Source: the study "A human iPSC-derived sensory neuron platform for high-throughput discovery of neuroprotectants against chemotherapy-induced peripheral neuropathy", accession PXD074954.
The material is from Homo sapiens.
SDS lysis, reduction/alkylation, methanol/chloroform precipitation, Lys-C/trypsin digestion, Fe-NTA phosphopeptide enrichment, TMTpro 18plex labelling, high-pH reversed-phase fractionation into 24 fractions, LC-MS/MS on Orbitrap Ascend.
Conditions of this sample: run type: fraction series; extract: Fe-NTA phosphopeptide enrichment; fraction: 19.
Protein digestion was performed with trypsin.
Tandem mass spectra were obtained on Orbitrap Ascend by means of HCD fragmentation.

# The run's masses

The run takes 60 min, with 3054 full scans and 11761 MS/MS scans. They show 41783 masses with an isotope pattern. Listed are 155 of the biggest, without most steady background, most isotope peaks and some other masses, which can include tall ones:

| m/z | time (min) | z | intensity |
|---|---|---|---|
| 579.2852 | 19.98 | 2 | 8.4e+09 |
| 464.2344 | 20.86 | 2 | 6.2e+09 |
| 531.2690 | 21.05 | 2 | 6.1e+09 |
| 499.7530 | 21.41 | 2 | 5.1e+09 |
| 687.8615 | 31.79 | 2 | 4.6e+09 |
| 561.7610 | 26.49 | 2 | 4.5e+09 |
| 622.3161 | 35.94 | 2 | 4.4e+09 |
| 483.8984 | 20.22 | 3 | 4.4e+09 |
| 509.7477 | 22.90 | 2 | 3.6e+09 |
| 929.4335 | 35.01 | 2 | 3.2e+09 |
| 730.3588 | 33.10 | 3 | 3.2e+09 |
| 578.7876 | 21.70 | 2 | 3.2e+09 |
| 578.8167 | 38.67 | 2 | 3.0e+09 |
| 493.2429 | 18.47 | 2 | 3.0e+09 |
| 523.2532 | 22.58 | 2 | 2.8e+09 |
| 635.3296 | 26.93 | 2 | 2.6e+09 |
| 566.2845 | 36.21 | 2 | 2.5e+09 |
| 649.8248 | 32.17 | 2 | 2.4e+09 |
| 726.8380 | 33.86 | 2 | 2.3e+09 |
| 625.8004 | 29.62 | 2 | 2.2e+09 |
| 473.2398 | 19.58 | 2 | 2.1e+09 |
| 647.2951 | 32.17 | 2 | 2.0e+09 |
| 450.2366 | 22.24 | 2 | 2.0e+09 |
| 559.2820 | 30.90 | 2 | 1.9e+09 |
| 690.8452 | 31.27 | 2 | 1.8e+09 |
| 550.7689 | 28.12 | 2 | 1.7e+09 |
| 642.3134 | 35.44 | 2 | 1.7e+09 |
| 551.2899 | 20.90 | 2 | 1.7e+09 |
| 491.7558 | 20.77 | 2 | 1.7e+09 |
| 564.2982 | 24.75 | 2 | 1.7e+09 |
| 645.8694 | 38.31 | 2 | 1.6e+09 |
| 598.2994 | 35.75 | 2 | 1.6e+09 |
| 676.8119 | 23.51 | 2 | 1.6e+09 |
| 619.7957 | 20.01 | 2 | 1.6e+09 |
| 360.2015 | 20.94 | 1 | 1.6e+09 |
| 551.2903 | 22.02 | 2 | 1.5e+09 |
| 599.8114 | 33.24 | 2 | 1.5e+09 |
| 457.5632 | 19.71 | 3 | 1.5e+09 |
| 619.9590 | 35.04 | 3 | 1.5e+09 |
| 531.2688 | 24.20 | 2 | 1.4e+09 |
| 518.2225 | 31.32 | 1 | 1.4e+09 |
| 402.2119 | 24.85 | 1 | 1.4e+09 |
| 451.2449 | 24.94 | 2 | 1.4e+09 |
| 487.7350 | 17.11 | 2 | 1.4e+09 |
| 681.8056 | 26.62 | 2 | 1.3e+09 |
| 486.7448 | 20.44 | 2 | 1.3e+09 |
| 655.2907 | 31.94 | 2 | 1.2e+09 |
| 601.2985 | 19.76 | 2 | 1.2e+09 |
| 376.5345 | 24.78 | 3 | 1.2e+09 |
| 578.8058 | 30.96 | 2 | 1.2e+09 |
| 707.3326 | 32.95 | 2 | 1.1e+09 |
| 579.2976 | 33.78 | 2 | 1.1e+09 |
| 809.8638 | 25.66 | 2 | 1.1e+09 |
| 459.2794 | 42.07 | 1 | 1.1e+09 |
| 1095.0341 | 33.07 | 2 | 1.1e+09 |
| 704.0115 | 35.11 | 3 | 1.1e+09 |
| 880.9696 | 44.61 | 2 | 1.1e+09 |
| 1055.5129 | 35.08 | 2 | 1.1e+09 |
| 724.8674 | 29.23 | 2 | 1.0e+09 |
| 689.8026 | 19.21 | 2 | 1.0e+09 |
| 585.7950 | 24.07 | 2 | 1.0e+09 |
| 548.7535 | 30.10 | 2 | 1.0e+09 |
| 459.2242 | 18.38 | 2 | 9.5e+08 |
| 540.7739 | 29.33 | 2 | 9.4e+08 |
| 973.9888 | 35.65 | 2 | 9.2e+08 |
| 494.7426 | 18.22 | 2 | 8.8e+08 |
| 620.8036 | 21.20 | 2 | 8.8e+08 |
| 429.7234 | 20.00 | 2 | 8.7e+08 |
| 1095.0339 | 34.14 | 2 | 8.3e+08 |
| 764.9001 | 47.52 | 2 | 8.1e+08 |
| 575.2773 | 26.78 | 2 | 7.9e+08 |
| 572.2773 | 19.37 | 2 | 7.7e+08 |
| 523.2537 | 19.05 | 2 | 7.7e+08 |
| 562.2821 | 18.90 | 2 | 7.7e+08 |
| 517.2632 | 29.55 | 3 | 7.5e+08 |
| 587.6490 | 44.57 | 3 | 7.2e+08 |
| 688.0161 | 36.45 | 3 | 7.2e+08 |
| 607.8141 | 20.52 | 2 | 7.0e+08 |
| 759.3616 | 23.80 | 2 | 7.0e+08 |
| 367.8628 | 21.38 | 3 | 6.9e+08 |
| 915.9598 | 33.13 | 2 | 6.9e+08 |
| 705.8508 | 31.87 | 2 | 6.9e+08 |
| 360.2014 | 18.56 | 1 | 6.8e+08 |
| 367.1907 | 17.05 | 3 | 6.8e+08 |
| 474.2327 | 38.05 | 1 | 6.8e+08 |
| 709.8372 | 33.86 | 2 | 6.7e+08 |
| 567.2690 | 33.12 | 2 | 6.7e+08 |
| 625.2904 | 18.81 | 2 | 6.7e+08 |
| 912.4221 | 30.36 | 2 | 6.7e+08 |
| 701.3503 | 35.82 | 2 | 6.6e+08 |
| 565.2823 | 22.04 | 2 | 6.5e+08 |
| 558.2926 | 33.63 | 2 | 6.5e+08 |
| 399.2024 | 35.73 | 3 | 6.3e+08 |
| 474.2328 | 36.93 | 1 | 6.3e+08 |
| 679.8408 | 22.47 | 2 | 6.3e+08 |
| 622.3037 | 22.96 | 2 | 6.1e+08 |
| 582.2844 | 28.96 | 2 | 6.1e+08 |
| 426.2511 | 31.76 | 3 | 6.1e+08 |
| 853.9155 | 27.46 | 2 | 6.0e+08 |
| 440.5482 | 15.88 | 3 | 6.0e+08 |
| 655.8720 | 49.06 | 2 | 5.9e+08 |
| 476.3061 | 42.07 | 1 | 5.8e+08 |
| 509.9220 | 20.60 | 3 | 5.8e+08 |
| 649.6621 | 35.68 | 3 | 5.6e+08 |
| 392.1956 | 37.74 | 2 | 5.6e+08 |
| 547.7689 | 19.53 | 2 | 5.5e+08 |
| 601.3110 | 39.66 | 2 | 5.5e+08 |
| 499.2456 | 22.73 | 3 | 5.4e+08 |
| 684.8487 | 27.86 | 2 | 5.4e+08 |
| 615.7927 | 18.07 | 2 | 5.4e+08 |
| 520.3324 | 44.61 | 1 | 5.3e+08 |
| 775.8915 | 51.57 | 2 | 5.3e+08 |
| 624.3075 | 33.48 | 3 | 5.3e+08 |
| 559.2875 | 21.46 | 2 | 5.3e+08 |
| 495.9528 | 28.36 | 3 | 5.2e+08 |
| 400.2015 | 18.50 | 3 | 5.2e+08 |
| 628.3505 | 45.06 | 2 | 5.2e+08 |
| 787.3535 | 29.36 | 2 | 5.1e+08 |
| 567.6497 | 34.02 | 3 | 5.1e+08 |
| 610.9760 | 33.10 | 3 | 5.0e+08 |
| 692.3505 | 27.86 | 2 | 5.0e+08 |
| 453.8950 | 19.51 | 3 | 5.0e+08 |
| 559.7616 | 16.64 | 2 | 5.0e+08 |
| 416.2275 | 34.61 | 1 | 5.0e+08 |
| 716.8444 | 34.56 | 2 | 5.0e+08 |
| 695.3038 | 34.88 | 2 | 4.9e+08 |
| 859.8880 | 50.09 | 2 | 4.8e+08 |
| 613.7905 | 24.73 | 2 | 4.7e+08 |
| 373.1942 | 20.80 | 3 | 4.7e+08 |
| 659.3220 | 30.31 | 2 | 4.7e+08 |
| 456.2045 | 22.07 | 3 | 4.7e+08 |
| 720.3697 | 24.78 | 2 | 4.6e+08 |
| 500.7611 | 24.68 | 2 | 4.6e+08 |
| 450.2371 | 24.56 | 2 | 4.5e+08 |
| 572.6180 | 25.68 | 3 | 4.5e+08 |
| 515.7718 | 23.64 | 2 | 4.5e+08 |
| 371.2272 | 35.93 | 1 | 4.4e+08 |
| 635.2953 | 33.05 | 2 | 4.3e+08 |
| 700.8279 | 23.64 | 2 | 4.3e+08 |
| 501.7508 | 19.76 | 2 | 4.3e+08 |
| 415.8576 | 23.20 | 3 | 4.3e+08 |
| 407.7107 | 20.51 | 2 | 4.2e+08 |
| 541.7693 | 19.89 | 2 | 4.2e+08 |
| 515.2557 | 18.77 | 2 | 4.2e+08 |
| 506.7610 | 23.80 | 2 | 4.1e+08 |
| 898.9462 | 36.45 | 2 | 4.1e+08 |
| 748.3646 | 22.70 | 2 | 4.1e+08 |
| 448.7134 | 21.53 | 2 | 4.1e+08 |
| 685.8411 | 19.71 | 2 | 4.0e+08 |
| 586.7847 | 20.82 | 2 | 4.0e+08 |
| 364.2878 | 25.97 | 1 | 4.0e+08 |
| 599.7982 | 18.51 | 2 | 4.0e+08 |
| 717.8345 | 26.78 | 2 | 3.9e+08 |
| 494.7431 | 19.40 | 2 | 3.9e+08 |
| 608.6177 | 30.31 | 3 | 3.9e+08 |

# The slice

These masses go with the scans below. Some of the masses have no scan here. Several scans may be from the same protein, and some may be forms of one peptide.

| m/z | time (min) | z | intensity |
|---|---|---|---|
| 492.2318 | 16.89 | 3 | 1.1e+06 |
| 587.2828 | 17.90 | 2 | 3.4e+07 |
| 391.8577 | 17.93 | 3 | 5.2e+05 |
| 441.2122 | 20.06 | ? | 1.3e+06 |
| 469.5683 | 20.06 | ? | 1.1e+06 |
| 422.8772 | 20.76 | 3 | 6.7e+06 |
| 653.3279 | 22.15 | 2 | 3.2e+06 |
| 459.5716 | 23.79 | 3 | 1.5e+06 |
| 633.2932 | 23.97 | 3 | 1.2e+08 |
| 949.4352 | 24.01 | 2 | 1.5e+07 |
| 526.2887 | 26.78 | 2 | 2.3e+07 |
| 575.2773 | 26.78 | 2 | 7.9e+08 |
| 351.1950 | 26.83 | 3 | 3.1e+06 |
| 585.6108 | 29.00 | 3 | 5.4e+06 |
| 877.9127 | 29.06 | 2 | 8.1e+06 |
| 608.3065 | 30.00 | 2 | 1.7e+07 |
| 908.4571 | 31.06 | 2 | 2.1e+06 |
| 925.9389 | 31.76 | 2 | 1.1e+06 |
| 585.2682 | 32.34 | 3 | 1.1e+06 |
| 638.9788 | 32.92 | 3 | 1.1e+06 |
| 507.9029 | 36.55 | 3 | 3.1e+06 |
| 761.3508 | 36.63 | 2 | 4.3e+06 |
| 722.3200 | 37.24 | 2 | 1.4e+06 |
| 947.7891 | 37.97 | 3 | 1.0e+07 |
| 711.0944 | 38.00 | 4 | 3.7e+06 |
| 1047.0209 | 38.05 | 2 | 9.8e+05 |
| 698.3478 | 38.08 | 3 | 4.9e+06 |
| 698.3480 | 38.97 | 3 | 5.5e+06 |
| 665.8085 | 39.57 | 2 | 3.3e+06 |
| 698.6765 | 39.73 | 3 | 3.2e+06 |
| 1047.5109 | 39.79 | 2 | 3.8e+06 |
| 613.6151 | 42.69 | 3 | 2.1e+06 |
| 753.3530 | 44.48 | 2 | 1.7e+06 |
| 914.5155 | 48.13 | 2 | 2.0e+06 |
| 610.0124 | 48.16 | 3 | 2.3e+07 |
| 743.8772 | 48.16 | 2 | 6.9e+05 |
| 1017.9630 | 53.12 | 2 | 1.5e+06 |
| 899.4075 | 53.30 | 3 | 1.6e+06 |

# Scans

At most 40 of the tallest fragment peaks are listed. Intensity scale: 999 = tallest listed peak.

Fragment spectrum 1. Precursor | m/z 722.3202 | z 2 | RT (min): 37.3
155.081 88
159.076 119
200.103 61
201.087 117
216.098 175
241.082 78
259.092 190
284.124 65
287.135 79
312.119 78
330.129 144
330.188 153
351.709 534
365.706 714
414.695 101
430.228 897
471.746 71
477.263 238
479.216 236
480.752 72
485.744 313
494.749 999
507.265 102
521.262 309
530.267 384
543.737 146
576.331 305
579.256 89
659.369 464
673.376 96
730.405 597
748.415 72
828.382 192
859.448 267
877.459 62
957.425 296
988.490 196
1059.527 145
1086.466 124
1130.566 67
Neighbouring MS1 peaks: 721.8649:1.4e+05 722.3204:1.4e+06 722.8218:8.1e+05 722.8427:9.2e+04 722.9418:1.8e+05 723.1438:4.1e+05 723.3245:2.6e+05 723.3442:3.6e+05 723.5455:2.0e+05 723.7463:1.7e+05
Annotation: nothing assigned
ID: unknown

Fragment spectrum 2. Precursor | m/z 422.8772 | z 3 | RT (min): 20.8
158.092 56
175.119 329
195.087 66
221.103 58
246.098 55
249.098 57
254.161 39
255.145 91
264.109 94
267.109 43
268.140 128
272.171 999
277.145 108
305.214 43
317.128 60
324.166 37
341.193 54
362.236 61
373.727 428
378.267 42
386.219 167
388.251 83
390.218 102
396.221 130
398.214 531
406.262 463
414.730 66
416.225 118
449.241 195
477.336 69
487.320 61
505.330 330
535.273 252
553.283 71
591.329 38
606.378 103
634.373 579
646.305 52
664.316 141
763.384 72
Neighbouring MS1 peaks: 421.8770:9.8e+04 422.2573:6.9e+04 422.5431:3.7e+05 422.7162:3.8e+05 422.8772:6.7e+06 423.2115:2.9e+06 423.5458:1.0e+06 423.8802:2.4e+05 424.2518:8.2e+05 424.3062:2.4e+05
Annotation: 158.092 is y_1-NH3, 175.119 is y_1, 195.087 is HG internal, 249.098 is EH-H2O internal, 254.161 is y_2-H2O, 255.145 is y_2-NH3, 267.109 is EH internal, 268.140 is y_5-H3PO4^2+, 272.171 is y_2, 305.214 is whole tag, 317.128 is y_5^2+, 341.193 is y_3-H3PO4, 378.267 is a_1, 386.219 is b_4^2+, 390.218 is precursor-H3PO4^3+, 398.214 is y_4-H3PO4, 406.262 is b_1, 414.730 is b_5^2+, 449.241 is b_6-H3PO4^2+, 477.336 is a_2, 487.320 is b_2-H2O, 505.330 is b_2, 535.273 is y_5-H3PO4, 606.378 is a_3, 634.373 is b_3, 664.316 is y_6-H3PO4, 763.384 is y_7-H3PO4
ID: [TMTpro]-TVEHGS[Phospho]PR
Chance of being right: 99%

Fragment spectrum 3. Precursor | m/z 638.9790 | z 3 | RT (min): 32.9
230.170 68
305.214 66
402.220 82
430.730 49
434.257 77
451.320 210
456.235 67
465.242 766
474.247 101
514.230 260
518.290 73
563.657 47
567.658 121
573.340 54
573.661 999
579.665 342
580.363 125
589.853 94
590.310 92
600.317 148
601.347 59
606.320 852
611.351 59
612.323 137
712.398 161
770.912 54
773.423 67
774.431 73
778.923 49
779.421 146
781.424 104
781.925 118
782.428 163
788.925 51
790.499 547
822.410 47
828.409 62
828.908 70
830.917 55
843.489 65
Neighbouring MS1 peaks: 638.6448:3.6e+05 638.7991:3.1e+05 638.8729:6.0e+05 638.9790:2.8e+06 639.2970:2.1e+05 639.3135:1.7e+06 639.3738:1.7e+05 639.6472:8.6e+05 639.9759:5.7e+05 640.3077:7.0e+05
Annotation: 305.214 is whole tag, 402.220 is b_5-H3PO4^2+, 430.730 is b_6-H3PO4^2+, 451.320 is y_1, 514.230 is b_7-H3PO4^2+, 518.290 is b_3-H3PO4, 580.363 is y_2, 601.347 is y_8-H3PO4^2+, 606.320 is precursor-H3PO4^3+, 790.499 is y_4
ID: [TMTpro]-GSS[Phospho]ERGS[Phospho]PIEK[TMTpro]
Chance of being right: 75%
Other possibilities: [TMTpro]-GS[Phospho]SERGS[Phospho]PIEK[TMTpro] (confidence 25%)

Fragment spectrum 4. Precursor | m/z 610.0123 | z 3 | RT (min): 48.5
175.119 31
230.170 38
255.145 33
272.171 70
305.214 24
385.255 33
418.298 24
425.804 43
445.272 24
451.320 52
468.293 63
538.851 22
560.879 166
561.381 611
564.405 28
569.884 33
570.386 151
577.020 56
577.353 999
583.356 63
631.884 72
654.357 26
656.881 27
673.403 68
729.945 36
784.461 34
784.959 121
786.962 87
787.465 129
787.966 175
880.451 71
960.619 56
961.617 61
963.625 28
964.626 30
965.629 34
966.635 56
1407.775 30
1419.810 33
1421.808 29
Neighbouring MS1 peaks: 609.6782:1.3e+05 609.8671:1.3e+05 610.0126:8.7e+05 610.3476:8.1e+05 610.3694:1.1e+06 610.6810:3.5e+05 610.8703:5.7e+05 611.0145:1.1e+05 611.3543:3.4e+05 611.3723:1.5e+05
Annotation: 175.119 is y_1, 255.145 is y_2-NH3, 272.171 is y_2, 305.214 is whole tag, 385.255 is y_3, 418.298 is b_1, 425.804 is b_2^2+, 468.293 is y_4-H3PO4, 538.851 is b_4^2+, 577.353 is precursor-H3PO4^3+, 631.884 is b_6^2+, 654.357 is y_6-H3PO4, 656.881 is y_9-H3PO4^2+, 673.403 is b_7-H3PO4^2+, 729.945 is b_8-H3PO4^2+, 880.451 is y_8-H3PO4
ID: [TMTpro]-LK[TMTpro]PEADT[Phospho]LPR
Chance of being right: 99%

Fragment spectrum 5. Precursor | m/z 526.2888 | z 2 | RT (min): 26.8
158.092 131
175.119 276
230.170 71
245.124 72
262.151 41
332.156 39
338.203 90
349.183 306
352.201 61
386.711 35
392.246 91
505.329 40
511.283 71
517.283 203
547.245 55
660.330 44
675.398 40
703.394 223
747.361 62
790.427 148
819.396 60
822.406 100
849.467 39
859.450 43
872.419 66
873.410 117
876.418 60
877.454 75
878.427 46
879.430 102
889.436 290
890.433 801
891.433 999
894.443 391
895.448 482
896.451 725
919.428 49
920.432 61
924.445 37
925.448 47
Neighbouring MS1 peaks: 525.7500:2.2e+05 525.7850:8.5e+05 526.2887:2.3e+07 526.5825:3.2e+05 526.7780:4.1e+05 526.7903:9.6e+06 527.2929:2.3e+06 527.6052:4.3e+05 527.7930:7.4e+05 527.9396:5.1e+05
Annotation: 158.092 is y_1-NH3, 175.119 is y_1, 245.124 is y_2-NH3, 262.151 is y_2, 332.156 is y_3-NH3, 349.183 is y_3, 392.246 is b_1, 505.329 is b_2, 517.283 is precursor-H2O^2+, 547.245 is y_5, 660.330 is y_6, 675.398 is a_4, 703.394 is b_4, 790.427 is b_5, 849.467 is a_6, 859.450 is b_6-H2O, 877.454 is b_6
ID: [TMTpro]-SIS[Dehydrated]ESSR
Chance of being right: 85%
Other possibilities: [TMTpro]-SISE[Dehydrated]SSR (confidence 5%)

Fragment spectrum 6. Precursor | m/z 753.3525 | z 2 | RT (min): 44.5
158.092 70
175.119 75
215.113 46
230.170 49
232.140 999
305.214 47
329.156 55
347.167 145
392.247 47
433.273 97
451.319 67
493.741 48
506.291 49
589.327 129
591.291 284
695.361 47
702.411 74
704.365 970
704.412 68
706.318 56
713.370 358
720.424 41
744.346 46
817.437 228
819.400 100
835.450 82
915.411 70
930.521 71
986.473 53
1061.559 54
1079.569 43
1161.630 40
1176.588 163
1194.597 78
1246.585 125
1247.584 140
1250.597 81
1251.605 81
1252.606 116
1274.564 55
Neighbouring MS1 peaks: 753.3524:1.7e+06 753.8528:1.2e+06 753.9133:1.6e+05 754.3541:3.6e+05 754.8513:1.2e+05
Annotation: 158.092 is y_1-NH3, 175.119 is y_1, 215.113 is y_2-NH3, 232.140 is y_2, 305.214 is whole tag, 329.156 is y_3-H2O, 347.167 is y_3, 392.247 is b_1, 506.291 is b_2, 589.327 is b_3-H3PO4, 591.291 is y_5, 702.411 is b_4-H3PO4, 704.365 is precursor-H3PO4^2+, 706.318 is y_6, 744.346 is precursor-H2O^2+, 817.437 is b_5-H3PO4, 819.400 is y_7, 915.411 is b_5, 930.521 is b_6-H3PO4, 1061.559 is b_7-H3PO4, 1176.588 is b_8-H3PO4, 1274.564 is b_8
ID: [TMTpro]-SNT[Phospho]LDIMDGR
Chance of being right: 99%

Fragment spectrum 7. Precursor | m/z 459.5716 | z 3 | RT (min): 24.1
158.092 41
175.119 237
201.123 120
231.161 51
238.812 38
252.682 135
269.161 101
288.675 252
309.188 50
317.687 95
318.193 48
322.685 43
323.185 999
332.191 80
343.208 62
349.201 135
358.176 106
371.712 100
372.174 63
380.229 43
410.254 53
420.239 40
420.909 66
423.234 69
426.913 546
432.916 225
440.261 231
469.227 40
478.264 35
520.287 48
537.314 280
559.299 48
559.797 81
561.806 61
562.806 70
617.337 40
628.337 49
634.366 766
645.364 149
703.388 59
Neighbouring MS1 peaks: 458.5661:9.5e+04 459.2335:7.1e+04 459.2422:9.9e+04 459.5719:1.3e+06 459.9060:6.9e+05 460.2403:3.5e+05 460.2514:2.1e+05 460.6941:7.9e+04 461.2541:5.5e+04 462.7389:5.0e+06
Annotation: 158.092 is y_1-NH3, 175.119 is y_1, 231.161 is b_1^2+, 269.161 is y_5^2+, 288.675 is b_2^2+, 317.687 is y_6^2+, 323.185 is b_3-H3PO4^2+, 343.208 is y_3, 371.712 is b_4-H3PO4^2+, 372.174 is b_3^2+, 420.239 is b_5-H3PO4^2+, 423.234 is y_4-NH3, 426.913 is precursor-H3PO4^3+, 440.261 is y_4, 469.227 is b_5^2+, 520.287 is y_5-NH3, 537.314 is y_5, 617.337 is y_6-NH3, 634.366 is y_6, 645.364 is b_3-H3PO4, 703.388 is y_7-H3PO4
ID: [TMTpro]-RDS[Phospho]PPPPAR
Chance of being right: 99%

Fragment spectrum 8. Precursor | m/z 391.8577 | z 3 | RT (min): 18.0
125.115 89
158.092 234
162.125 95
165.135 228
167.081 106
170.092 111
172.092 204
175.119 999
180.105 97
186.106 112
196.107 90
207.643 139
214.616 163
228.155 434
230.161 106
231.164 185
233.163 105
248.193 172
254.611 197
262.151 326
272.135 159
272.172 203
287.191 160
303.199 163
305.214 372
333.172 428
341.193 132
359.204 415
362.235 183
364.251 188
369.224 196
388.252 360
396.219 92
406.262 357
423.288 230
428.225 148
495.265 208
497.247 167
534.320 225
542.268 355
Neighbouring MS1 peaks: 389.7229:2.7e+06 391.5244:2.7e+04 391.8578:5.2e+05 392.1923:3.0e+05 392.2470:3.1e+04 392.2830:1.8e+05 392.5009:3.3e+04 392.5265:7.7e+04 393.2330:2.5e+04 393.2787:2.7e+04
Annotation: 158.092 is y_1-NH3, 175.119 is y_1, 180.105 is y_3^2+, 214.616 is y_4-H3PO4^2+, 262.151 is y_2, 305.214 is whole tag, 341.193 is y_3-H2O, 359.204 is y_3, 406.262 is b_1, 428.225 is y_4-H3PO4, 534.320 is b_2, 542.268 is y_5-H3PO4
ID: [TMTpro]-TQNS[Phospho]PSR
Chance of being right: 99%

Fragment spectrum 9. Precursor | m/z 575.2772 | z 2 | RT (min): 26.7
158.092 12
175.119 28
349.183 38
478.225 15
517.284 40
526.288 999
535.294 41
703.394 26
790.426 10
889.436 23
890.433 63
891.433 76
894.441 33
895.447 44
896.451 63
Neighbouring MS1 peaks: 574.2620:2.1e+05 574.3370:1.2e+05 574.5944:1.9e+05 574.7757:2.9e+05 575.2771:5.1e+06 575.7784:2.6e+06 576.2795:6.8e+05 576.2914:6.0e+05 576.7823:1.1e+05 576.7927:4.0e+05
Annotation: 158.092 is y_1-NH3, 175.119 is y_1, 349.183 is y_3, 478.225 is y_4, 526.288 is precursor-H3PO4^2+, 703.394 is b_4-H3PO4, 790.426 is b_5-H3PO4
ID: [TMTpro]-S[Phospho]ISESSR
Chance of being right: 60%
Other possibilities: [TMTpro]-SIS[Phospho]ESSR (confidence 40%)

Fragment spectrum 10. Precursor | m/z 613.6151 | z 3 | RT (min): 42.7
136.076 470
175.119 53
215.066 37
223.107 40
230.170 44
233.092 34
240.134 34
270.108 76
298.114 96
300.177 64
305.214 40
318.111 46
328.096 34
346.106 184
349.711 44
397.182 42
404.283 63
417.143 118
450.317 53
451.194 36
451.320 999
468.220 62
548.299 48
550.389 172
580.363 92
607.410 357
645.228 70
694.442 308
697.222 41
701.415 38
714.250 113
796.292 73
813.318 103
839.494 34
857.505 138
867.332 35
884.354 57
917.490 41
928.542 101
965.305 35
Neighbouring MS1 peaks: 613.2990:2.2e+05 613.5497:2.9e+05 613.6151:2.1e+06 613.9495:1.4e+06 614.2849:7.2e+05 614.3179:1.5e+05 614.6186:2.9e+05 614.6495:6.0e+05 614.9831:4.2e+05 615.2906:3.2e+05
Annotation: 136.076 is imm Y, 215.066 is b_2, 305.214 is whole tag, 318.111 is a_3, 328.096 is b_3-H2O, 346.106 is b_3, 417.143 is b_4, 451.320 is y_1, 550.389 is y_2, 607.410 is y_3, 645.228 is b_6, 694.442 is y_4, 714.250 is b_7-H3PO4, 813.318 is b_8-H3PO4, 839.494 is y_5-H2O, 857.505 is y_5, 884.354 is b_9-H3PO4, 928.542 is y_6, 965.305 is b_9-NH3
ID: [Acetyl]-GDMANNS[Phospho]VAYSGVK[TMTpro]
Chance of being right: 99%

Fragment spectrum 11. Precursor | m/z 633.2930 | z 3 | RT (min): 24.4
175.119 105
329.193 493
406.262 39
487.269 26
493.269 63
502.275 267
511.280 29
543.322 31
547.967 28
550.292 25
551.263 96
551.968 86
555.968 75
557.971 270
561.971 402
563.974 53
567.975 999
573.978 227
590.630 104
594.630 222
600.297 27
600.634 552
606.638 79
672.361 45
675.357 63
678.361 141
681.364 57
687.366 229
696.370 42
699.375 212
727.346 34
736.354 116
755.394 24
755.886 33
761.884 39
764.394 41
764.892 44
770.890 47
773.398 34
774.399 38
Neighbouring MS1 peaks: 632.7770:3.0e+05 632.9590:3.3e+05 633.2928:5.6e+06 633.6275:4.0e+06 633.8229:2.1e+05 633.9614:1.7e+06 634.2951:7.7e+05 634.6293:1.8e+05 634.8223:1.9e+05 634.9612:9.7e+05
Annotation: 175.119 is y_1, 329.193 is y_3, 406.262 is b_1, 502.275 is y_10-H3PO4^2+, 543.322 is b_2, 551.263 is y_10^2+, 600.634 is precursor-H3PO4^3+, 699.375 is b_4-H3PO4, 736.354 is b_11-H3PO4^2+
ID: [TMTpro]-THSS[Phospho]PPRAPSS[Phospho]PGR
Chance of being right: 70%
Other possibilities: [TMTpro]-THS[Phospho]SPPRAPSS[Phospho]PGR (confidence 15%)

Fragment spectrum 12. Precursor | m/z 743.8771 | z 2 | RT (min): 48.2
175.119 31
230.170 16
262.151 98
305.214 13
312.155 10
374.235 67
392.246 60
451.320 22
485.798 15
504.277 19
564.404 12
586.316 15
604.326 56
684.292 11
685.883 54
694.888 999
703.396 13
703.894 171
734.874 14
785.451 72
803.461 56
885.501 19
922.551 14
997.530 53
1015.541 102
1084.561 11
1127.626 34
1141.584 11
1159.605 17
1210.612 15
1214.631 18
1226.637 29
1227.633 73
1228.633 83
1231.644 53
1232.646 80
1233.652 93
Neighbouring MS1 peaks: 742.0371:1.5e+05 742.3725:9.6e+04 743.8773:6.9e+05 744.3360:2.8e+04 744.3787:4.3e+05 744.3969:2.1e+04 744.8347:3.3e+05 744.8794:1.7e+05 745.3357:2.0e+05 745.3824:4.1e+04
Annotation: 175.119 is y_1, 262.151 is y_2, 305.214 is whole tag, 312.155 is PDV internal, 392.246 is b_1, 504.277 is y_4, 586.316 is b_3-H2O, 604.326 is b_3, 694.888 is precursor-H3PO4^2+, 703.396 is b_4, 734.874 is precursor-H2O^2+, 785.451 is y_7-H3PO4, 885.501 is b_6-H3PO4, 997.530 is y_9-H3PO4, 1127.626 is b_8-H3PO4
ID: [TMTpro]-SPDVLS[Phospho]LESR
Chance of being right: 70%
Other possibilities: [TMTpro]-S[Phospho]PDVLSLESR (confidence 30%)

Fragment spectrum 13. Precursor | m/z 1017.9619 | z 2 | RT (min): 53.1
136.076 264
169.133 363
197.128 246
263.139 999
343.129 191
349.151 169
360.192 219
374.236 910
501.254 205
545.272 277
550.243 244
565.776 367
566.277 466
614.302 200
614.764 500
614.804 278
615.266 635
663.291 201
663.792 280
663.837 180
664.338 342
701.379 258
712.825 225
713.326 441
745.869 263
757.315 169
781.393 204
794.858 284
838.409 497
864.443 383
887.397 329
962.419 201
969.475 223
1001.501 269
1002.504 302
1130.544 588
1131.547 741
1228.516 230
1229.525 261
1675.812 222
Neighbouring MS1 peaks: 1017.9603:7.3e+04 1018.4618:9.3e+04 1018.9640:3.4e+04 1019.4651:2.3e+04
Annotation: 136.076 is imm Y, 263.139 is y_2, 349.151 is YAN internal, 360.192 is PVY internal, 545.272 is PVYAN internal, 565.776 is b_7-H3PO4^2+, 566.277 is b_7-H3PO4^2+ M+1, 614.302 is b_8-H3PO4^2+, 614.764 is b_7^2+, 614.804 is b_8-H3PO4^2+ M+1, 615.266 is b_7^2+ M+1, 663.291 is b_8^2+, 663.792 is b_8^2+ M+1, 663.837 is b_9-H3PO4^2+, 701.379 is b_4-H3PO4, 712.825 is b_9^2+, 757.315 is PTEYHE internal, 864.443 is b_5-H3PO4, 962.419 is b_5, 1001.501 is b_6-H3PO4, 1002.504 is b_6-H3PO4 M+1, 1130.544 is b_7-H3PO4, 1131.547 is b_7-H3PO4 M+1, 1228.516 is b_7, 1229.525 is b_7 M+1
ID: [TMTpro]-S[Phospho]PTEYHEPVYANPF
Chance of being right: 98%

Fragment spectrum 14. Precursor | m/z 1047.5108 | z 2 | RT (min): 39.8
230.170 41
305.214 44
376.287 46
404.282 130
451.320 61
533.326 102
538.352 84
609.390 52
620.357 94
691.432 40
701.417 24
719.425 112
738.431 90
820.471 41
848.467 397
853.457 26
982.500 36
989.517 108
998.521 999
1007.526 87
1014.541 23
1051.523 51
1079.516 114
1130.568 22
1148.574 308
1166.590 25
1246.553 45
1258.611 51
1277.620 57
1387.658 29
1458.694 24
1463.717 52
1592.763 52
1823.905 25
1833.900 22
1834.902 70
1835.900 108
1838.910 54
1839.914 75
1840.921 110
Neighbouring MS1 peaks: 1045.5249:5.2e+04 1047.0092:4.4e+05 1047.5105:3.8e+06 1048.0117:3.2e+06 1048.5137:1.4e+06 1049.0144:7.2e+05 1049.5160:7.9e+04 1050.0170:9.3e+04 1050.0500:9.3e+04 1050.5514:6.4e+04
Annotation: 305.214 is whole tag, 376.287 is a_1, 404.282 is b_1, 451.320 is y_1, 533.326 is b_2, 538.352 is y_2, 609.390 is y_3, 620.357 is b_3, 691.432 is a_4, 701.417 is b_4-H2O, 719.425 is b_4, 738.431 is y_4, 820.471 is a_5, 848.467 is b_5, 853.457 is y_5, 982.500 is y_6, 998.521 is precursor-H3PO4^2+, 1014.541 is b_7-H3PO4, 1051.523 is y_7-H3PO4, 1148.574 is y_8-H3PO4, 1246.553 is y_8, 1258.611 is b_9-H3PO4, 1277.620 is y_9-H3PO4, 1387.658 is b_10-H3PO4, 1458.694 is b_11-H3PO4, 1463.717 is y_11-H3PO4, 1592.763 is y_12-H3PO4
ID: [TMTpro]-VESVEPS[Phospho]EN[Deamidated]EASK[TMTpro]
Chance of being right: 90%

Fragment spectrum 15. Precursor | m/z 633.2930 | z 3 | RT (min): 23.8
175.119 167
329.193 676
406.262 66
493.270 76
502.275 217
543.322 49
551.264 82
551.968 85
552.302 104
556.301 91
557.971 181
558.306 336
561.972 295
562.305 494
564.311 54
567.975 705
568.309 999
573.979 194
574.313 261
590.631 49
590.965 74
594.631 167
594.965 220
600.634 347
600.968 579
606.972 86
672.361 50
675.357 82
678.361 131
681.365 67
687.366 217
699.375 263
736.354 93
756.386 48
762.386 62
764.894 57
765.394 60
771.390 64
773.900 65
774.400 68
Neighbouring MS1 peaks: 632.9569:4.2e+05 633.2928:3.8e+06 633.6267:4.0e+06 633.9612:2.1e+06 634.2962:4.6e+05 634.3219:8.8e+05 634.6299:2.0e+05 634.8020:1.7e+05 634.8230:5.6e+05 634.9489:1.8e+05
Annotation: 175.119 is y_1, 329.193 is y_3, 406.262 is b_1, 502.275 is y_10-H3PO4^2+, 543.322 is b_2, 551.264 is y_10^2+, 600.634 is precursor-H3PO4^3+, 600.968 is precursor-H3PO4^3+ M+1, 699.375 is b_4-H3PO4, 736.354 is b_11-H3PO4^2+
ID: [TMTpro]-THSS[Phospho]PPRAPSS[Phospho]PGR
Chance of being right: 65%
Other possibilities: [TMTpro]-THS[Phospho]SPPRAPSS[Phospho]PGR (confidence 15%); [TMTpro]-THSS[Phospho]PPRAPS[Phospho]SPGR (confidence 5%)

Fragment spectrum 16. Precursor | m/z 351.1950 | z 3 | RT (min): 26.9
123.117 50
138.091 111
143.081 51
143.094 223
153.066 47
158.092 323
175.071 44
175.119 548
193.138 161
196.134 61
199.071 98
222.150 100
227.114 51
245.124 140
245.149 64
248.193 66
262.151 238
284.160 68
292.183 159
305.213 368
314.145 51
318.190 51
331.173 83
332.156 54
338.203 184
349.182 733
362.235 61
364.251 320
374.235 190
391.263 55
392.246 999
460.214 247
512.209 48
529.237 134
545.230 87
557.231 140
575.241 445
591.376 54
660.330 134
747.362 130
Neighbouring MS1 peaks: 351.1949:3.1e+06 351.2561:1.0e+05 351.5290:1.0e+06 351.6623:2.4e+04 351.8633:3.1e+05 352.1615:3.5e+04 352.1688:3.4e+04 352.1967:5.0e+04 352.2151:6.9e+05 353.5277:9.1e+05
Same neutral mass as scan 5, in a different charge state and at about the same time. Shared peaks include scan 5's b_1, y_1, y_2, y_3 and y_6.
Annotation: 158.092 is y_1-NH3, 175.071 is SS internal, 175.119 is y_1, 199.071 is S[Dehydrated]E internal, 245.124 is y_2-NH3, 262.151 is y_2, 305.213 is whole tag, 331.173 is y_3-H2O, 332.156 is y_3-NH3, 349.182 is y_3, 364.251 is a_1, 392.246 is b_1, 460.214 is y_4-H2O, 529.237 is y_5-H2O, 660.330 is y_6
ID: [TMTpro]-SIS[Dehydrated]ESSR
Chance of being right: 70%
Other possibilities: [TMTpro]-SISE[Dehydrated]SSR (confidence 15%)

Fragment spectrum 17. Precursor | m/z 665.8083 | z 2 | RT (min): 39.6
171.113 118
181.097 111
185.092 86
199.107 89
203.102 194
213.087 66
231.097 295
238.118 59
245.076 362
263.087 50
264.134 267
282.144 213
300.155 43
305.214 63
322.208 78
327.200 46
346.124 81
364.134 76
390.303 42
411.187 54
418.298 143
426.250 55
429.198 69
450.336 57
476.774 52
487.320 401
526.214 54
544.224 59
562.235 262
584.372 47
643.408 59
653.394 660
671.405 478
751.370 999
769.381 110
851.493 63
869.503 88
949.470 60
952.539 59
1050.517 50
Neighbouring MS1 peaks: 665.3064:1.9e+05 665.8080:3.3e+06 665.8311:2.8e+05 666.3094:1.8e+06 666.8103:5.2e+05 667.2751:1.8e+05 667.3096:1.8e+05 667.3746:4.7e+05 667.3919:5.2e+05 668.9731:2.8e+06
Annotation: 171.113 is PT-CO internal, 181.097 is PT-H2O internal, 185.092 is PS internal, 199.107 is PT internal, 203.102 is TT internal, 213.087 is TE-H2O internal, 231.097 is TE internal, 245.076 is y_2-H2O, 263.087 is y_2, 264.134 is PSP-H2O internal, 282.144 is PSP internal, 300.155 is PTT internal, 305.214 is whole tag, 346.124 is y_3-H2O, 364.134 is y_3, 390.303 is a_1, 418.298 is b_1, 429.198 is PTTE internal, 487.320 is b_2-H3PO4, 544.224 is y_5-H2O, 562.235 is y_5, 584.372 is b_3-H3PO4, 671.405 is b_4-H3PO4, 751.370 is b_4-H2O, 769.381 is b_4, 869.503 is b_6-H3PO4, 949.470 is b_6-H2O, 1050.517 is b_7-H2O
ID: [TMTpro]-LS[Phospho]PSPTTED
Chance of being right: 99%

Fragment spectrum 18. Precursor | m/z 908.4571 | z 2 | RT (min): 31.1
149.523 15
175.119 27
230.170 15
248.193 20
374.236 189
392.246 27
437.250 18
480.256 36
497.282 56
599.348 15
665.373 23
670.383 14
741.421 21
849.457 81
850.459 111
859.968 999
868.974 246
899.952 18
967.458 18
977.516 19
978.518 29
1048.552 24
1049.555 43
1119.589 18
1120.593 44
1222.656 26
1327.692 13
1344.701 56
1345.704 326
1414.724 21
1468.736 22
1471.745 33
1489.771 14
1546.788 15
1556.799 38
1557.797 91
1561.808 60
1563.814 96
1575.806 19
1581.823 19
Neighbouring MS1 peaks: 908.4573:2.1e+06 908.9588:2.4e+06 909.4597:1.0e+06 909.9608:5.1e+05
Annotation: 175.119 is y_1, 480.256 is y_5-NH3, 497.282 is y_5, 599.348 is b_3-H3PO4, 665.373 is y_7, 670.383 is b_4-H3PO4, 741.421 is b_5-H3PO4, 849.457 is y_9, 967.458 is b_6, 977.516 is y_10, 1048.552 is y_11, 1119.589 is y_12, 1344.701 is y_14
ID: [TMTpro]-S[Phospho]PQAAQPSPAPPGAR
Chance of being right: 90%

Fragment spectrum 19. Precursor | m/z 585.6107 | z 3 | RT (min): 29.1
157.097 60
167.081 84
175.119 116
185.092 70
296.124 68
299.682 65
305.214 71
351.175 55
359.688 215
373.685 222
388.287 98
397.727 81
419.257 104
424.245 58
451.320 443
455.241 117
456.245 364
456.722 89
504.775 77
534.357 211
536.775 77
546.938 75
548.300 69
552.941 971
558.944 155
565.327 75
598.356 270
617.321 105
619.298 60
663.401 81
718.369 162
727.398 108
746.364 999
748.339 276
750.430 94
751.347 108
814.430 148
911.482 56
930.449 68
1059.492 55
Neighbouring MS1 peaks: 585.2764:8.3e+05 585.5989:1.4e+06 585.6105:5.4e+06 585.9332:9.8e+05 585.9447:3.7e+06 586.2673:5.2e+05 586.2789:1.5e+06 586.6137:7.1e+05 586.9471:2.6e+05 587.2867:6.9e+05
Annotation: 157.097 is PS-CO internal, 167.081 is PS-H2O internal, 185.092 is PS internal, 299.682 is y_2^2+, 305.214 is whole tag, 419.257 is b_1, 424.245 is y_5-CH4SO^2+, 451.320 is y_1, 456.245 is y_5^2+, 534.357 is y_2-CH4SO, 548.300 is b_2, 598.356 is y_2, 617.321 is b_3-H3PO4, 663.401 is y_3-CH4SO, 727.398 is y_3, 746.364 is b_4-H3PO4, 750.430 is y_4-CH4SO, 814.430 is y_4, 911.482 is y_5, 930.449 is b_6-H3PO4, 1059.492 is b_7-H3PO4
ID: [TMTpro]-NES[Phospho]EPSEM[Oxidation]K[TMTpro]
Chance of being right: 99%

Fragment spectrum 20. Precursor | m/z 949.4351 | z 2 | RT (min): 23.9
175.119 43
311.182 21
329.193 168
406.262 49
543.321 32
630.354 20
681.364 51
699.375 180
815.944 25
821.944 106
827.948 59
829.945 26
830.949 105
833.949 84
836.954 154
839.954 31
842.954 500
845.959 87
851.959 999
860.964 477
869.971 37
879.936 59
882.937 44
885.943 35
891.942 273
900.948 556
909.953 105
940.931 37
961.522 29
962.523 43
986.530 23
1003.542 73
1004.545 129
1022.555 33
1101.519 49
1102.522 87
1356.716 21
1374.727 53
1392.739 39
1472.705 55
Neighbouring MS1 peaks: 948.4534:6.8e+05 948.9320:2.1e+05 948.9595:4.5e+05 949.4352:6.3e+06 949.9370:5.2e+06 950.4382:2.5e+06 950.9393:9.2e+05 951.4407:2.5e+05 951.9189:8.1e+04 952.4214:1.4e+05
Annotation: 175.119 is y_1, 311.182 is y_3-H2O, 329.193 is y_3, 406.262 is b_1, 543.321 is b_2, 630.354 is b_3, 699.375 is b_4-H3PO4, 1003.542 is y_10-H3PO4, 1101.519 is y_10
ID: [TMTpro]-THSS[Phospho]PPRAPSS[Phospho]PGR
Chance of being right: 80%
Other possibilities: [TMTpro]-THSS[Phospho]PPRAPS[Phospho]SPGR (confidence 5%)

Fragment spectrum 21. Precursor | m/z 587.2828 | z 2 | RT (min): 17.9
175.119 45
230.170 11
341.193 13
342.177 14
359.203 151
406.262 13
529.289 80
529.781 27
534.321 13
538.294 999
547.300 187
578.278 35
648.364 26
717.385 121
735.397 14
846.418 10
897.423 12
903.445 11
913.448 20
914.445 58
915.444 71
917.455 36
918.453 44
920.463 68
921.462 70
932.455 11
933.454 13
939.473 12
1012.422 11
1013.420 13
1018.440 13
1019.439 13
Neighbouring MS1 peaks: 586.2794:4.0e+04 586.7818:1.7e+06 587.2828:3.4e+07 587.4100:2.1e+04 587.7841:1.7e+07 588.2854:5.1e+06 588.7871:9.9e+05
Same neutral mass as scan 8, in a different charge state and at about the same time. The peaks in common include scan 8's b_1, b_2, y_1 and y_3.
Annotation: 175.119 is y_1, 341.193 is y_3-H2O, 342.177 is y_3-NH3, 359.203 is y_3, 406.262 is b_1, 534.321 is b_2, 538.294 is precursor-H3PO4^2+, 578.278 is precursor-H2O^2+, 648.364 is b_3, 717.385 is b_4-H3PO4
ID: [TMTpro]-TQNS[Phospho]PSR
Chance of being right: 98%

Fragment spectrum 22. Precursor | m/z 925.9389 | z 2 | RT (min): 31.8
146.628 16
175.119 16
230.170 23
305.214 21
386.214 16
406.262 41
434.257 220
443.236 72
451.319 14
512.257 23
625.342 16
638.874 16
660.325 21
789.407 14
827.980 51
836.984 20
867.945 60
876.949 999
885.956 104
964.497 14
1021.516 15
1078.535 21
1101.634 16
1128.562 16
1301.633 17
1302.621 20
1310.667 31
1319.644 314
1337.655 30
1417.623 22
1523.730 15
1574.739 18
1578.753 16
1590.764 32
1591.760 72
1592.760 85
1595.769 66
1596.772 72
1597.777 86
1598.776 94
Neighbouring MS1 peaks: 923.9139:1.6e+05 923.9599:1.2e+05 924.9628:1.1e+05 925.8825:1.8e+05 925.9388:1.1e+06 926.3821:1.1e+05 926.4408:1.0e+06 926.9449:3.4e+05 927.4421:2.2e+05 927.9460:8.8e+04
Annotation: 175.119 is y_1, 305.214 is whole tag, 386.214 is y_4, 406.262 is a_1, 434.257 is b_1, 443.236 is y_5, 512.257 is y_6-H3PO4, 625.342 is y_7-H3PO4, 660.325 is y_15-H3PO4^2+, 789.407 is b_6, 876.949 is precursor-H3PO4^2+, 964.497 is y_10-H3PO4, 1021.516 is y_11-H3PO4, 1078.535 is y_12-H3PO4, 1128.562 is b_9, 1310.667 is b_11-H3PO4, 1319.644 is y_15-H3PO4, 1417.623 is y_15
ID: [TMTpro]-EPGSGGPQNLS[Phospho]GPGGR
Chance of being right: 99%

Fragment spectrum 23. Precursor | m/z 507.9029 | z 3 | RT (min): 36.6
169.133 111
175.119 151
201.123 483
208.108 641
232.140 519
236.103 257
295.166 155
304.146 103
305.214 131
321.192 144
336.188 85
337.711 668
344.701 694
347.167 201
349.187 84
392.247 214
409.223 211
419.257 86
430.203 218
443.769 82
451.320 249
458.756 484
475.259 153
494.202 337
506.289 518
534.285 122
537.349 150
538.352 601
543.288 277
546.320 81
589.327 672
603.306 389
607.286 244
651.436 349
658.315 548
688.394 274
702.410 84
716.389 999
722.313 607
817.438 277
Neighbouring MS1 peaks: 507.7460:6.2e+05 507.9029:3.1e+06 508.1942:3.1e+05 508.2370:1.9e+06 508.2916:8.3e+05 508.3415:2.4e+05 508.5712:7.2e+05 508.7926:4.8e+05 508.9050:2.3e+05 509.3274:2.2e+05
Against scan 6, the neutral mass is about 16.00 Da heavier. The peaks in common include scan 6's b_1, b_2, y_1, y_2 and y_3. Moved by the same mass: scan 6's y_5 to 607.286, y_6 to 722.313.
Annotation: 175.119 is y_1, 232.140 is y_2, 304.146 is y_5^2+, 305.214 is whole tag, 347.167 is y_3, 392.247 is b_1, 430.203 is y_4-CH4SO, 494.202 is y_4, 506.289 is b_2, 543.288 is y_5-CH4SO, 589.327 is b_3-H3PO4, 607.286 is y_5, 658.315 is y_6-CH4SO, 702.410 is b_4-H3PO4, 722.313 is y_6, 817.438 is b_5-H3PO4
ID: [TMTpro]-SNT[Phospho]LDIM[Oxidation]DGR
Chance of being right: 99%

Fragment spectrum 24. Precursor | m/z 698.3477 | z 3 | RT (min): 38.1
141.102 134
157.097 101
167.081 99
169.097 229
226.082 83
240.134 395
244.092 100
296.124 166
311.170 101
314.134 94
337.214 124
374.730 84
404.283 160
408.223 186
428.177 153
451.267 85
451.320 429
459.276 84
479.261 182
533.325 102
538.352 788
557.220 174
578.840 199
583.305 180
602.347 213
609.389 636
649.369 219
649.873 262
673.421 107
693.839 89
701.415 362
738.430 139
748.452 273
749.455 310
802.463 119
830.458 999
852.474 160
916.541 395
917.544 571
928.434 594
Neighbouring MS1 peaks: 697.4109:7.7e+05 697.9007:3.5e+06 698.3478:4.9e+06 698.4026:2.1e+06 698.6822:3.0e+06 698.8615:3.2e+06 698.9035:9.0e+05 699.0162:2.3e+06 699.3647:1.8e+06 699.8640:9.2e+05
Compared with scan 14, this peptide measures about 0.99 Da lighter. Shared peaks include scan 14's b_1, b_2, y_1, y_2, y_3 and y_4. Shifted by that mass: that scan's y_5 to 852.474.
Annotation: 226.082 is EN-H2O internal, 244.092 is EN internal, 296.124 is EPS-H2O internal, 314.134 is EPS internal, 404.283 is b_1, 428.177 is PSEN internal, 451.320 is y_1, 533.325 is b_2, 538.352 is y_2, 557.220 is PSENE internal, 583.305 is y_8^2+, 602.347 is b_3-H3PO4, 609.389 is y_3, 701.415 is b_4-H3PO4, 738.430 is y_4, 830.458 is b_5-H3PO4, 852.474 is y_5, 928.434 is b_5
ID: [TMTpro]-VES[Phospho]VEPSENEASK[TMTpro]
Chance of being right: 99%

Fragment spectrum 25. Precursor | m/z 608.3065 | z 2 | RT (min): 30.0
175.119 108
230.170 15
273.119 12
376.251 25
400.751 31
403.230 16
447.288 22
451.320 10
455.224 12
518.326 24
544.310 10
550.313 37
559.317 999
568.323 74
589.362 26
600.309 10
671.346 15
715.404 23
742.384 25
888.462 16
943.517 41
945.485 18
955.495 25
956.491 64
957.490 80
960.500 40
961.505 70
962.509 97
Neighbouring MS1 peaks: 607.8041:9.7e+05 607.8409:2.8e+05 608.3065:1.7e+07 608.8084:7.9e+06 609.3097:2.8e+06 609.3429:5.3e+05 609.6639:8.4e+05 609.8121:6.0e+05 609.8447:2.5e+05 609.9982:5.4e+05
Annotation: 175.119 is y_1, 273.119 is y_2-NH3, 376.251 is b_1, 403.230 is y_3, 447.288 is b_2, 518.326 is b_3, 559.317 is precursor-H3PO4^2+, 589.362 is b_4, 600.309 is y_6-H3PO4, 671.346 is y_7-H3PO4, 715.404 is b_6-H3PO4, 742.384 is y_8-H3PO4, 943.517 is b_8-H3PO4
ID: [TMTpro]-AAAAGS[Phospho]LDR
Chance of being right: 99%

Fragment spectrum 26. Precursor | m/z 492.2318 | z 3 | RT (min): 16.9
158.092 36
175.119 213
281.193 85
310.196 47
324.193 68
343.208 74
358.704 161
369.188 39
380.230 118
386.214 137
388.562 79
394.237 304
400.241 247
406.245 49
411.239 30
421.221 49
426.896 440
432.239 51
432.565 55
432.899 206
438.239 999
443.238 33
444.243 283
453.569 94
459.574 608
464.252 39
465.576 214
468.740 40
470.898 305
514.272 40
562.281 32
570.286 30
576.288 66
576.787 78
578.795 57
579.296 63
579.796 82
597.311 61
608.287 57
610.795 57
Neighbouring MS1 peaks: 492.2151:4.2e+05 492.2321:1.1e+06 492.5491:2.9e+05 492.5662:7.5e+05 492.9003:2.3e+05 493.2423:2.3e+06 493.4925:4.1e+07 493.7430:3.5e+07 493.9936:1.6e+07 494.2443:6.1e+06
Annotation: 158.092 is y_1-NH3, 175.119 is y_1, 324.193 is b_3^2+, 358.704 is b_4-H3PO4^2+, 369.188 is y_3-NH3, 386.214 is y_3, 459.574 is precursor-H3PO4^3+, 470.898 is precursor-CH4SO^3+, 514.272 is y_4, 597.311 is y_5-CH4SO
ID: [TMTpro]-RGES[Phospho]M[Oxidation]QPNR
Chance of being right: 75%

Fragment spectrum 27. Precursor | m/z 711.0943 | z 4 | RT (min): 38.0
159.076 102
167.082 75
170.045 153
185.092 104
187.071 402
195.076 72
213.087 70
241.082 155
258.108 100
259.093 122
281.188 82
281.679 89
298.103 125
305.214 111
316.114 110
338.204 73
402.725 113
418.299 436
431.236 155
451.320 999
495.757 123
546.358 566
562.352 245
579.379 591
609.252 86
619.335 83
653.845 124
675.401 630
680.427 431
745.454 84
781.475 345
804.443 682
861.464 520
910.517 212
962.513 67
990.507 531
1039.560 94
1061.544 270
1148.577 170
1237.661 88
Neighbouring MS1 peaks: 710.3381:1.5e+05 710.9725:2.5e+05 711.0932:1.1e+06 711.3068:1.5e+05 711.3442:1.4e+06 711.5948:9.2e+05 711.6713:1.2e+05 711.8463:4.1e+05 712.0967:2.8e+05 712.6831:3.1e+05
Annotation: 159.076 is AS internal, 187.071 is EG internal, 241.082 is EE-H2O internal, 258.108 is QE internal, 259.093 is EE internal, 281.679 is y_2-NH3^2+, 298.103 is EEG-H2O internal, 305.214 is whole tag, 316.114 is EEG internal, 418.299 is b_1, 451.320 is y_1, 546.358 is b_2, 562.352 is y_2-NH3, 579.379 is y_2, 619.335 is y_8^2+, 653.845 is y_9-H3PO4^2+, 675.401 is b_3, 680.427 is y_3, 781.475 is y_4, 804.443 is b_4, 861.464 is b_5, 910.517 is y_5, 962.513 is a_6, 990.507 is b_6, 1039.560 is y_6, 1061.544 is b_7, 1148.577 is b_8, 1237.661 is y_8
ID: [TMTpro]-LQEEGEASSTTS[Phospho]PTEETTQK[TMTpro]
Chance of being right: 90%

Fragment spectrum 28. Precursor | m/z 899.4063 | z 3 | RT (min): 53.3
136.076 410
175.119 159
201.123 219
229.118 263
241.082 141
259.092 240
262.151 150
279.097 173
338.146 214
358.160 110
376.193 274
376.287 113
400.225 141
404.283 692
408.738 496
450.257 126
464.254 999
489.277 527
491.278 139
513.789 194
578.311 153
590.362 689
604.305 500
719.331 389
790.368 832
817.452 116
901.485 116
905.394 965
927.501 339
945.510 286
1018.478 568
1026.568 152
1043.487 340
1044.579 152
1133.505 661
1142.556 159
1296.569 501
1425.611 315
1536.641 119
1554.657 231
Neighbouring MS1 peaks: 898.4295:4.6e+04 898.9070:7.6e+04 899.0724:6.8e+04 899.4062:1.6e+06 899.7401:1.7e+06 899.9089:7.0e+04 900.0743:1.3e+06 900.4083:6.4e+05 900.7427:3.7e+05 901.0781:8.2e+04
Annotation: 136.076 is imm Y, 175.119 is y_1, 201.123 is VE-CO internal, 229.118 is VE internal, 241.082 is EE-H2O internal, 259.092 is EE internal, 262.151 is y_2, 279.097 is YD internal, 358.160 is VEE internal, 376.193 is y_3, 376.287 is a_1, 404.283 is b_1, 489.277 is y_4, 590.362 is b_2, 604.305 is y_5, 719.331 is y_6, 790.368 is y_7, 817.452 is b_5-H3PO4, 905.394 is y_8, 945.510 is b_6-H3PO4, 1018.478 is y_9, 1043.487 is b_6, 1044.579 is b_7-H3PO4, 1133.505 is y_10, 1142.556 is b_7, 1296.569 is y_11, 1425.611 is y_12, 1536.641 is y_13-H2O, 1554.657 is y_13
ID: [TMTpro]-VWTS[Phospho]GQVEEYDLDADDINSR
Chance of being right: 65%
Other possibilities: [TMTpro]-VWT[Phospho]SGQVEEYDLDADDINSR (confidence 35%)

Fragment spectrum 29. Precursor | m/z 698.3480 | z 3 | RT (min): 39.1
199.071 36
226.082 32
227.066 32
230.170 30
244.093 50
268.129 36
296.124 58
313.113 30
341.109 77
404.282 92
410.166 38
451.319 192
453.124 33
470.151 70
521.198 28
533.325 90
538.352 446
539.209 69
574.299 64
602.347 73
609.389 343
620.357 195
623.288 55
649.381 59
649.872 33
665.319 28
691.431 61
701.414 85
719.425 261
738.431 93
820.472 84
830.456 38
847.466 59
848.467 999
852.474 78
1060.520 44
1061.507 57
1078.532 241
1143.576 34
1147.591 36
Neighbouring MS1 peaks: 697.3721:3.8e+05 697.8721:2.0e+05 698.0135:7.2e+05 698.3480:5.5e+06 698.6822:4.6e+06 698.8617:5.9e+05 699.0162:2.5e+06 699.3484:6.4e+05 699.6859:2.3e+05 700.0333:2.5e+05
The same precursor as scan 24. A modification may sit on another residue here, which would move the fragments between the two sites. Recurring here: that scan's b_1, b_2, y_1, y_2, y_3, y_4 and y_5.
Annotation: 226.082 is EN-H2O internal, 244.093 is EN internal, 404.282 is b_1, 451.319 is y_1, 533.325 is b_2, 538.352 is y_2, 574.299 is y_8-H3PO4^2+, 602.347 is b_3-H2O, 609.389 is y_3, 620.357 is b_3, 623.288 is y_8^2+, 691.431 is a_4, 701.414 is b_4-H2O, 719.425 is b_4, 738.431 is y_4, 820.472 is a_5, 830.456 is b_5-H2O, 848.467 is b_5, 852.474 is y_5, 1143.576 is b_8-H3PO4, 1147.591 is y_8-H3PO4
ID: [TMTpro]-VESVEPS[Phospho]ENEASK[TMTpro]
Chance of being right: 99%

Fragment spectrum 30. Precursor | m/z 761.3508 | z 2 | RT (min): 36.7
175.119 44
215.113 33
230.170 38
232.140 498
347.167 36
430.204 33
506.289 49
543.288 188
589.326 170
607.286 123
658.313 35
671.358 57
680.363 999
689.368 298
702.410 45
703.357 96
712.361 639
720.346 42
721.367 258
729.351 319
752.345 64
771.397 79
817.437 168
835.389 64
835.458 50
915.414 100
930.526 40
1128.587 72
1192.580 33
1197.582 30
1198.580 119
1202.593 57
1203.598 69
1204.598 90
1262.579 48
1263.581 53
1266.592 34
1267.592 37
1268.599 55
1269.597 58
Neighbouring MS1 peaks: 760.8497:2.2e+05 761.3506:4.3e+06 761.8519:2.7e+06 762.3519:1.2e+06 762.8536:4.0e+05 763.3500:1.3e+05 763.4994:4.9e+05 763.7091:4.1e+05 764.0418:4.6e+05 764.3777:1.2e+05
The same neutral mass as scan 23, at another charge and at about the same time. Recurring here: that scan's b_2, y_1, y_2, y_3 and y_5.
Annotation: 175.119 is y_1, 215.113 is y_2-NH3, 232.140 is y_2, 347.167 is y_3, 430.204 is y_4-CH4SO, 506.289 is b_2, 543.288 is y_5-CH4SO, 589.326 is b_3-H3PO4, 607.286 is y_5, 658.313 is y_6-CH4SO, 702.410 is b_4-H3PO4, 712.361 is precursor-H3PO4^2+, 729.351 is precursor-CH4SO^2+, 752.345 is precursor-H2O^2+, 771.397 is y_7-CH4SO, 817.437 is b_5-H3PO4, 835.389 is y_7, 915.414 is b_5, 930.526 is b_6-H3PO4, 1192.580 is b_8-H3PO4
ID: [TMTpro]-SNT[Phospho]LDIM[Oxidation]DGR
Chance of being right: 95%

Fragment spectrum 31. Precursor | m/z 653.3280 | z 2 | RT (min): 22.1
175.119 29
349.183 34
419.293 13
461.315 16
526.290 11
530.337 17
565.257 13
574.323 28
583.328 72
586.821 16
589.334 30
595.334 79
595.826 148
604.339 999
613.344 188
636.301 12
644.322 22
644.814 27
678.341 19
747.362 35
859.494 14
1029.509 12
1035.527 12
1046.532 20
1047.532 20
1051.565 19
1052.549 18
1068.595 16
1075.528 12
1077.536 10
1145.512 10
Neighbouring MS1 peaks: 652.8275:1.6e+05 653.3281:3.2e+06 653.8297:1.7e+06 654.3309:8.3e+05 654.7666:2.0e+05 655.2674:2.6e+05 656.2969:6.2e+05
Annotation: 175.119 is y_1, 349.183 is y_3, 461.315 is b_1, 530.337 is b_2-H3PO4, 565.257 is y_5, 604.339 is precursor-H3PO4^2+, 644.322 is precursor-H2O^2+, 644.814 is precursor-NH3^2+, 678.341 is y_6, 747.362 is y_7-H3PO4, 859.494 is b_5-H3PO4
ID: [TMTpro]-RS[Phospho]ISESSR
Chance of being right: 99%

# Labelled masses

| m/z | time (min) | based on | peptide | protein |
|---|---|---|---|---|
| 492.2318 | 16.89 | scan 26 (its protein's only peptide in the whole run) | [TMTpro]-RGES[Phospho]M[Oxidation]QPNR (uncertain) | EIF3G, if the peptide is right (rests on one peptide) |
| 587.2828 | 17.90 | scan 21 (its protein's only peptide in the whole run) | [TMTpro]-TQNS[Phospho]PSR | SH3RF3 (rests on one peptide) |
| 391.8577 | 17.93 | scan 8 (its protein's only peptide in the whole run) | [TMTpro]-TQNS[Phospho]PSR | SH3RF3 (rests on one peptide) |
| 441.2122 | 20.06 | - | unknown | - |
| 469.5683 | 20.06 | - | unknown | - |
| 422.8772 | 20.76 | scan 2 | [TMTpro]-TVEHGS[Phospho]PR | SCARF2 |
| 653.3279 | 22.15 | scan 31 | [TMTpro]-RS[Phospho]ISESSR | PNN |
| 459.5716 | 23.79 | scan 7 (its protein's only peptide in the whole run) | [TMTpro]-RDS[Phospho]PPPPAR | PAK4 (rests on one peptide) |
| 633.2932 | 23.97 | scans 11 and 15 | [TMTpro]-THSS[Phospho]PPRAPSS[Phospho]PGR (site uncertain) | HEPACAM |
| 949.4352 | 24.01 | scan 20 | [TMTpro]-THSS[Phospho]PPRAPSS[Phospho]PGR (site uncertain) | HEPACAM |
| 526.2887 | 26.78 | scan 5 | [TMTpro]-SIS[Dehydrated]ESSR (site uncertain) | PNN (or a close relative) |
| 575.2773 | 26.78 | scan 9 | [TMTpro]-S[Phospho]ISESSR (site uncertain) | PNN (or a close relative) |
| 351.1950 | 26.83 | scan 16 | [TMTpro]-SIS[Dehydrated]ESSR (site uncertain) | PNN (or a close relative) |
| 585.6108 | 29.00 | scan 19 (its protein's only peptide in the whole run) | [TMTpro]-NES[Phospho]EPSEM[Oxidation]K[TMTpro] | ARHGAP32 (rests on one peptide) |
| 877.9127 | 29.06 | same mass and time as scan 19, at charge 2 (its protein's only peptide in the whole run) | [TMTpro]-NES[Phospho]EPSEM[Oxidation]K[TMTpro] | ARHGAP32 (rests on one peptide) |
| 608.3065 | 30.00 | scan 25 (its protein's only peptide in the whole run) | [TMTpro]-AAAAGS[Phospho]LDR | LEMD3 (rests on one peptide) |
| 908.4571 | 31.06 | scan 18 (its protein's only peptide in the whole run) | [TMTpro]-S[Phospho]PQAAQPSPAPPGAR | HCN4 (rests on one peptide) |
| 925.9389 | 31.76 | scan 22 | [TMTpro]-EPGSGGPQNLS[Phospho]GPGGR | SMG9 |
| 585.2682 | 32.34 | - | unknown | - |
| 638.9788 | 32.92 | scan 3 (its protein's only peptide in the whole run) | [TMTpro]-GSS[Phospho]ERGS[Phospho]PIEK[TMTpro] (site uncertain) | TRPS1 (rests on one peptide) |
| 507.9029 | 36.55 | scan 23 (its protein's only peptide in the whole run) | [TMTpro]-SNT[Phospho]LDIM[Oxidation]DGR | FRYL (rests on one peptide) |
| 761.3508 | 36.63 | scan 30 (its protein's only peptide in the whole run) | [TMTpro]-SNT[Phospho]LDIM[Oxidation]DGR | FRYL (rests on one peptide) |
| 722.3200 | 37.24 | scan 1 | unknown | - |
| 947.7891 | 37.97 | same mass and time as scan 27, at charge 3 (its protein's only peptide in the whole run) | [TMTpro]-LQEEGEASSTTS[Phospho]PTEETTQK[TMTpro] | AR (rests on one peptide) |
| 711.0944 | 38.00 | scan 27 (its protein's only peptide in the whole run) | [TMTpro]-LQEEGEASSTTS[Phospho]PTEETTQK[TMTpro] | AR (rests on one peptide) |
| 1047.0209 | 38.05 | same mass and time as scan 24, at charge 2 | [TMTpro]-VES[Phospho]VEPSENEASK[TMTpro] | PNN |
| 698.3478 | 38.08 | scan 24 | [TMTpro]-VES[Phospho]VEPSENEASK[TMTpro] | PNN |
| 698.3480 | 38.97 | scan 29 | [TMTpro]-VESVEPS[Phospho]ENEASK[TMTpro] | PNN |
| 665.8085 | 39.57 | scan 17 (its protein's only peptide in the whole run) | [TMTpro]-LS[Phospho]PSPTTED | MTA3 (rests on one peptide) |
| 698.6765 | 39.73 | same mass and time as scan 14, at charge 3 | [TMTpro]-VESVEPS[Phospho]EN[Deamidated]EASK[TMTpro] | PNN |
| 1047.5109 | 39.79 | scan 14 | [TMTpro]-VESVEPS[Phospho]EN[Deamidated]EASK[TMTpro] | PNN |
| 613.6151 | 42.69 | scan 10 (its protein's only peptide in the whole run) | [Acetyl]-GDMANNS[Phospho]VAYSGVK[TMTpro] | ATP2B1 (rests on one peptide) |
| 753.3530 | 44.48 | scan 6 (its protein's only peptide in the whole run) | [TMTpro]-SNT[Phospho]LDIMDGR | FRYL (rests on one peptide) |
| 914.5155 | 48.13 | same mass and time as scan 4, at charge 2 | [TMTpro]-LK[TMTpro]PEADT[Phospho]LPR | HEPACAM |
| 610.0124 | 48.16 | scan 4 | [TMTpro]-LK[TMTpro]PEADT[Phospho]LPR | HEPACAM |
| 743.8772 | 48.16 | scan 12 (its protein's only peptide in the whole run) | [TMTpro]-SPDVLS[Phospho]LESR (site uncertain) | CEP135 (rests on one peptide) |
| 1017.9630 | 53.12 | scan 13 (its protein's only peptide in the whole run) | [TMTpro]-S[Phospho]PTEYHEPVYANPF | PALMD (rests on one peptide) |
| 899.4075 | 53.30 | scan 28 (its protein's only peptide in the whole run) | [TMTpro]-VWTS[Phospho]GQVEEYDLDADDINSR (site uncertain) | AQP1 (rests on one peptide) |

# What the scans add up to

- Scans 4, 11, 15 and 20: 2 peptides of Hepatic and glial cell adhesion molecule (HEPACAM, Q14CZ8). These scans cover residues 289-298 and 374-387 of its 416 residues.
- Scans 5, 9, 14, 16, 24, 29 and 31: 3 peptides of Pinin (PNN, Q9H307). These scans cover residues 411-423 and 689-696 of its 717 residues. 1 of the peptides could also come from a close relative.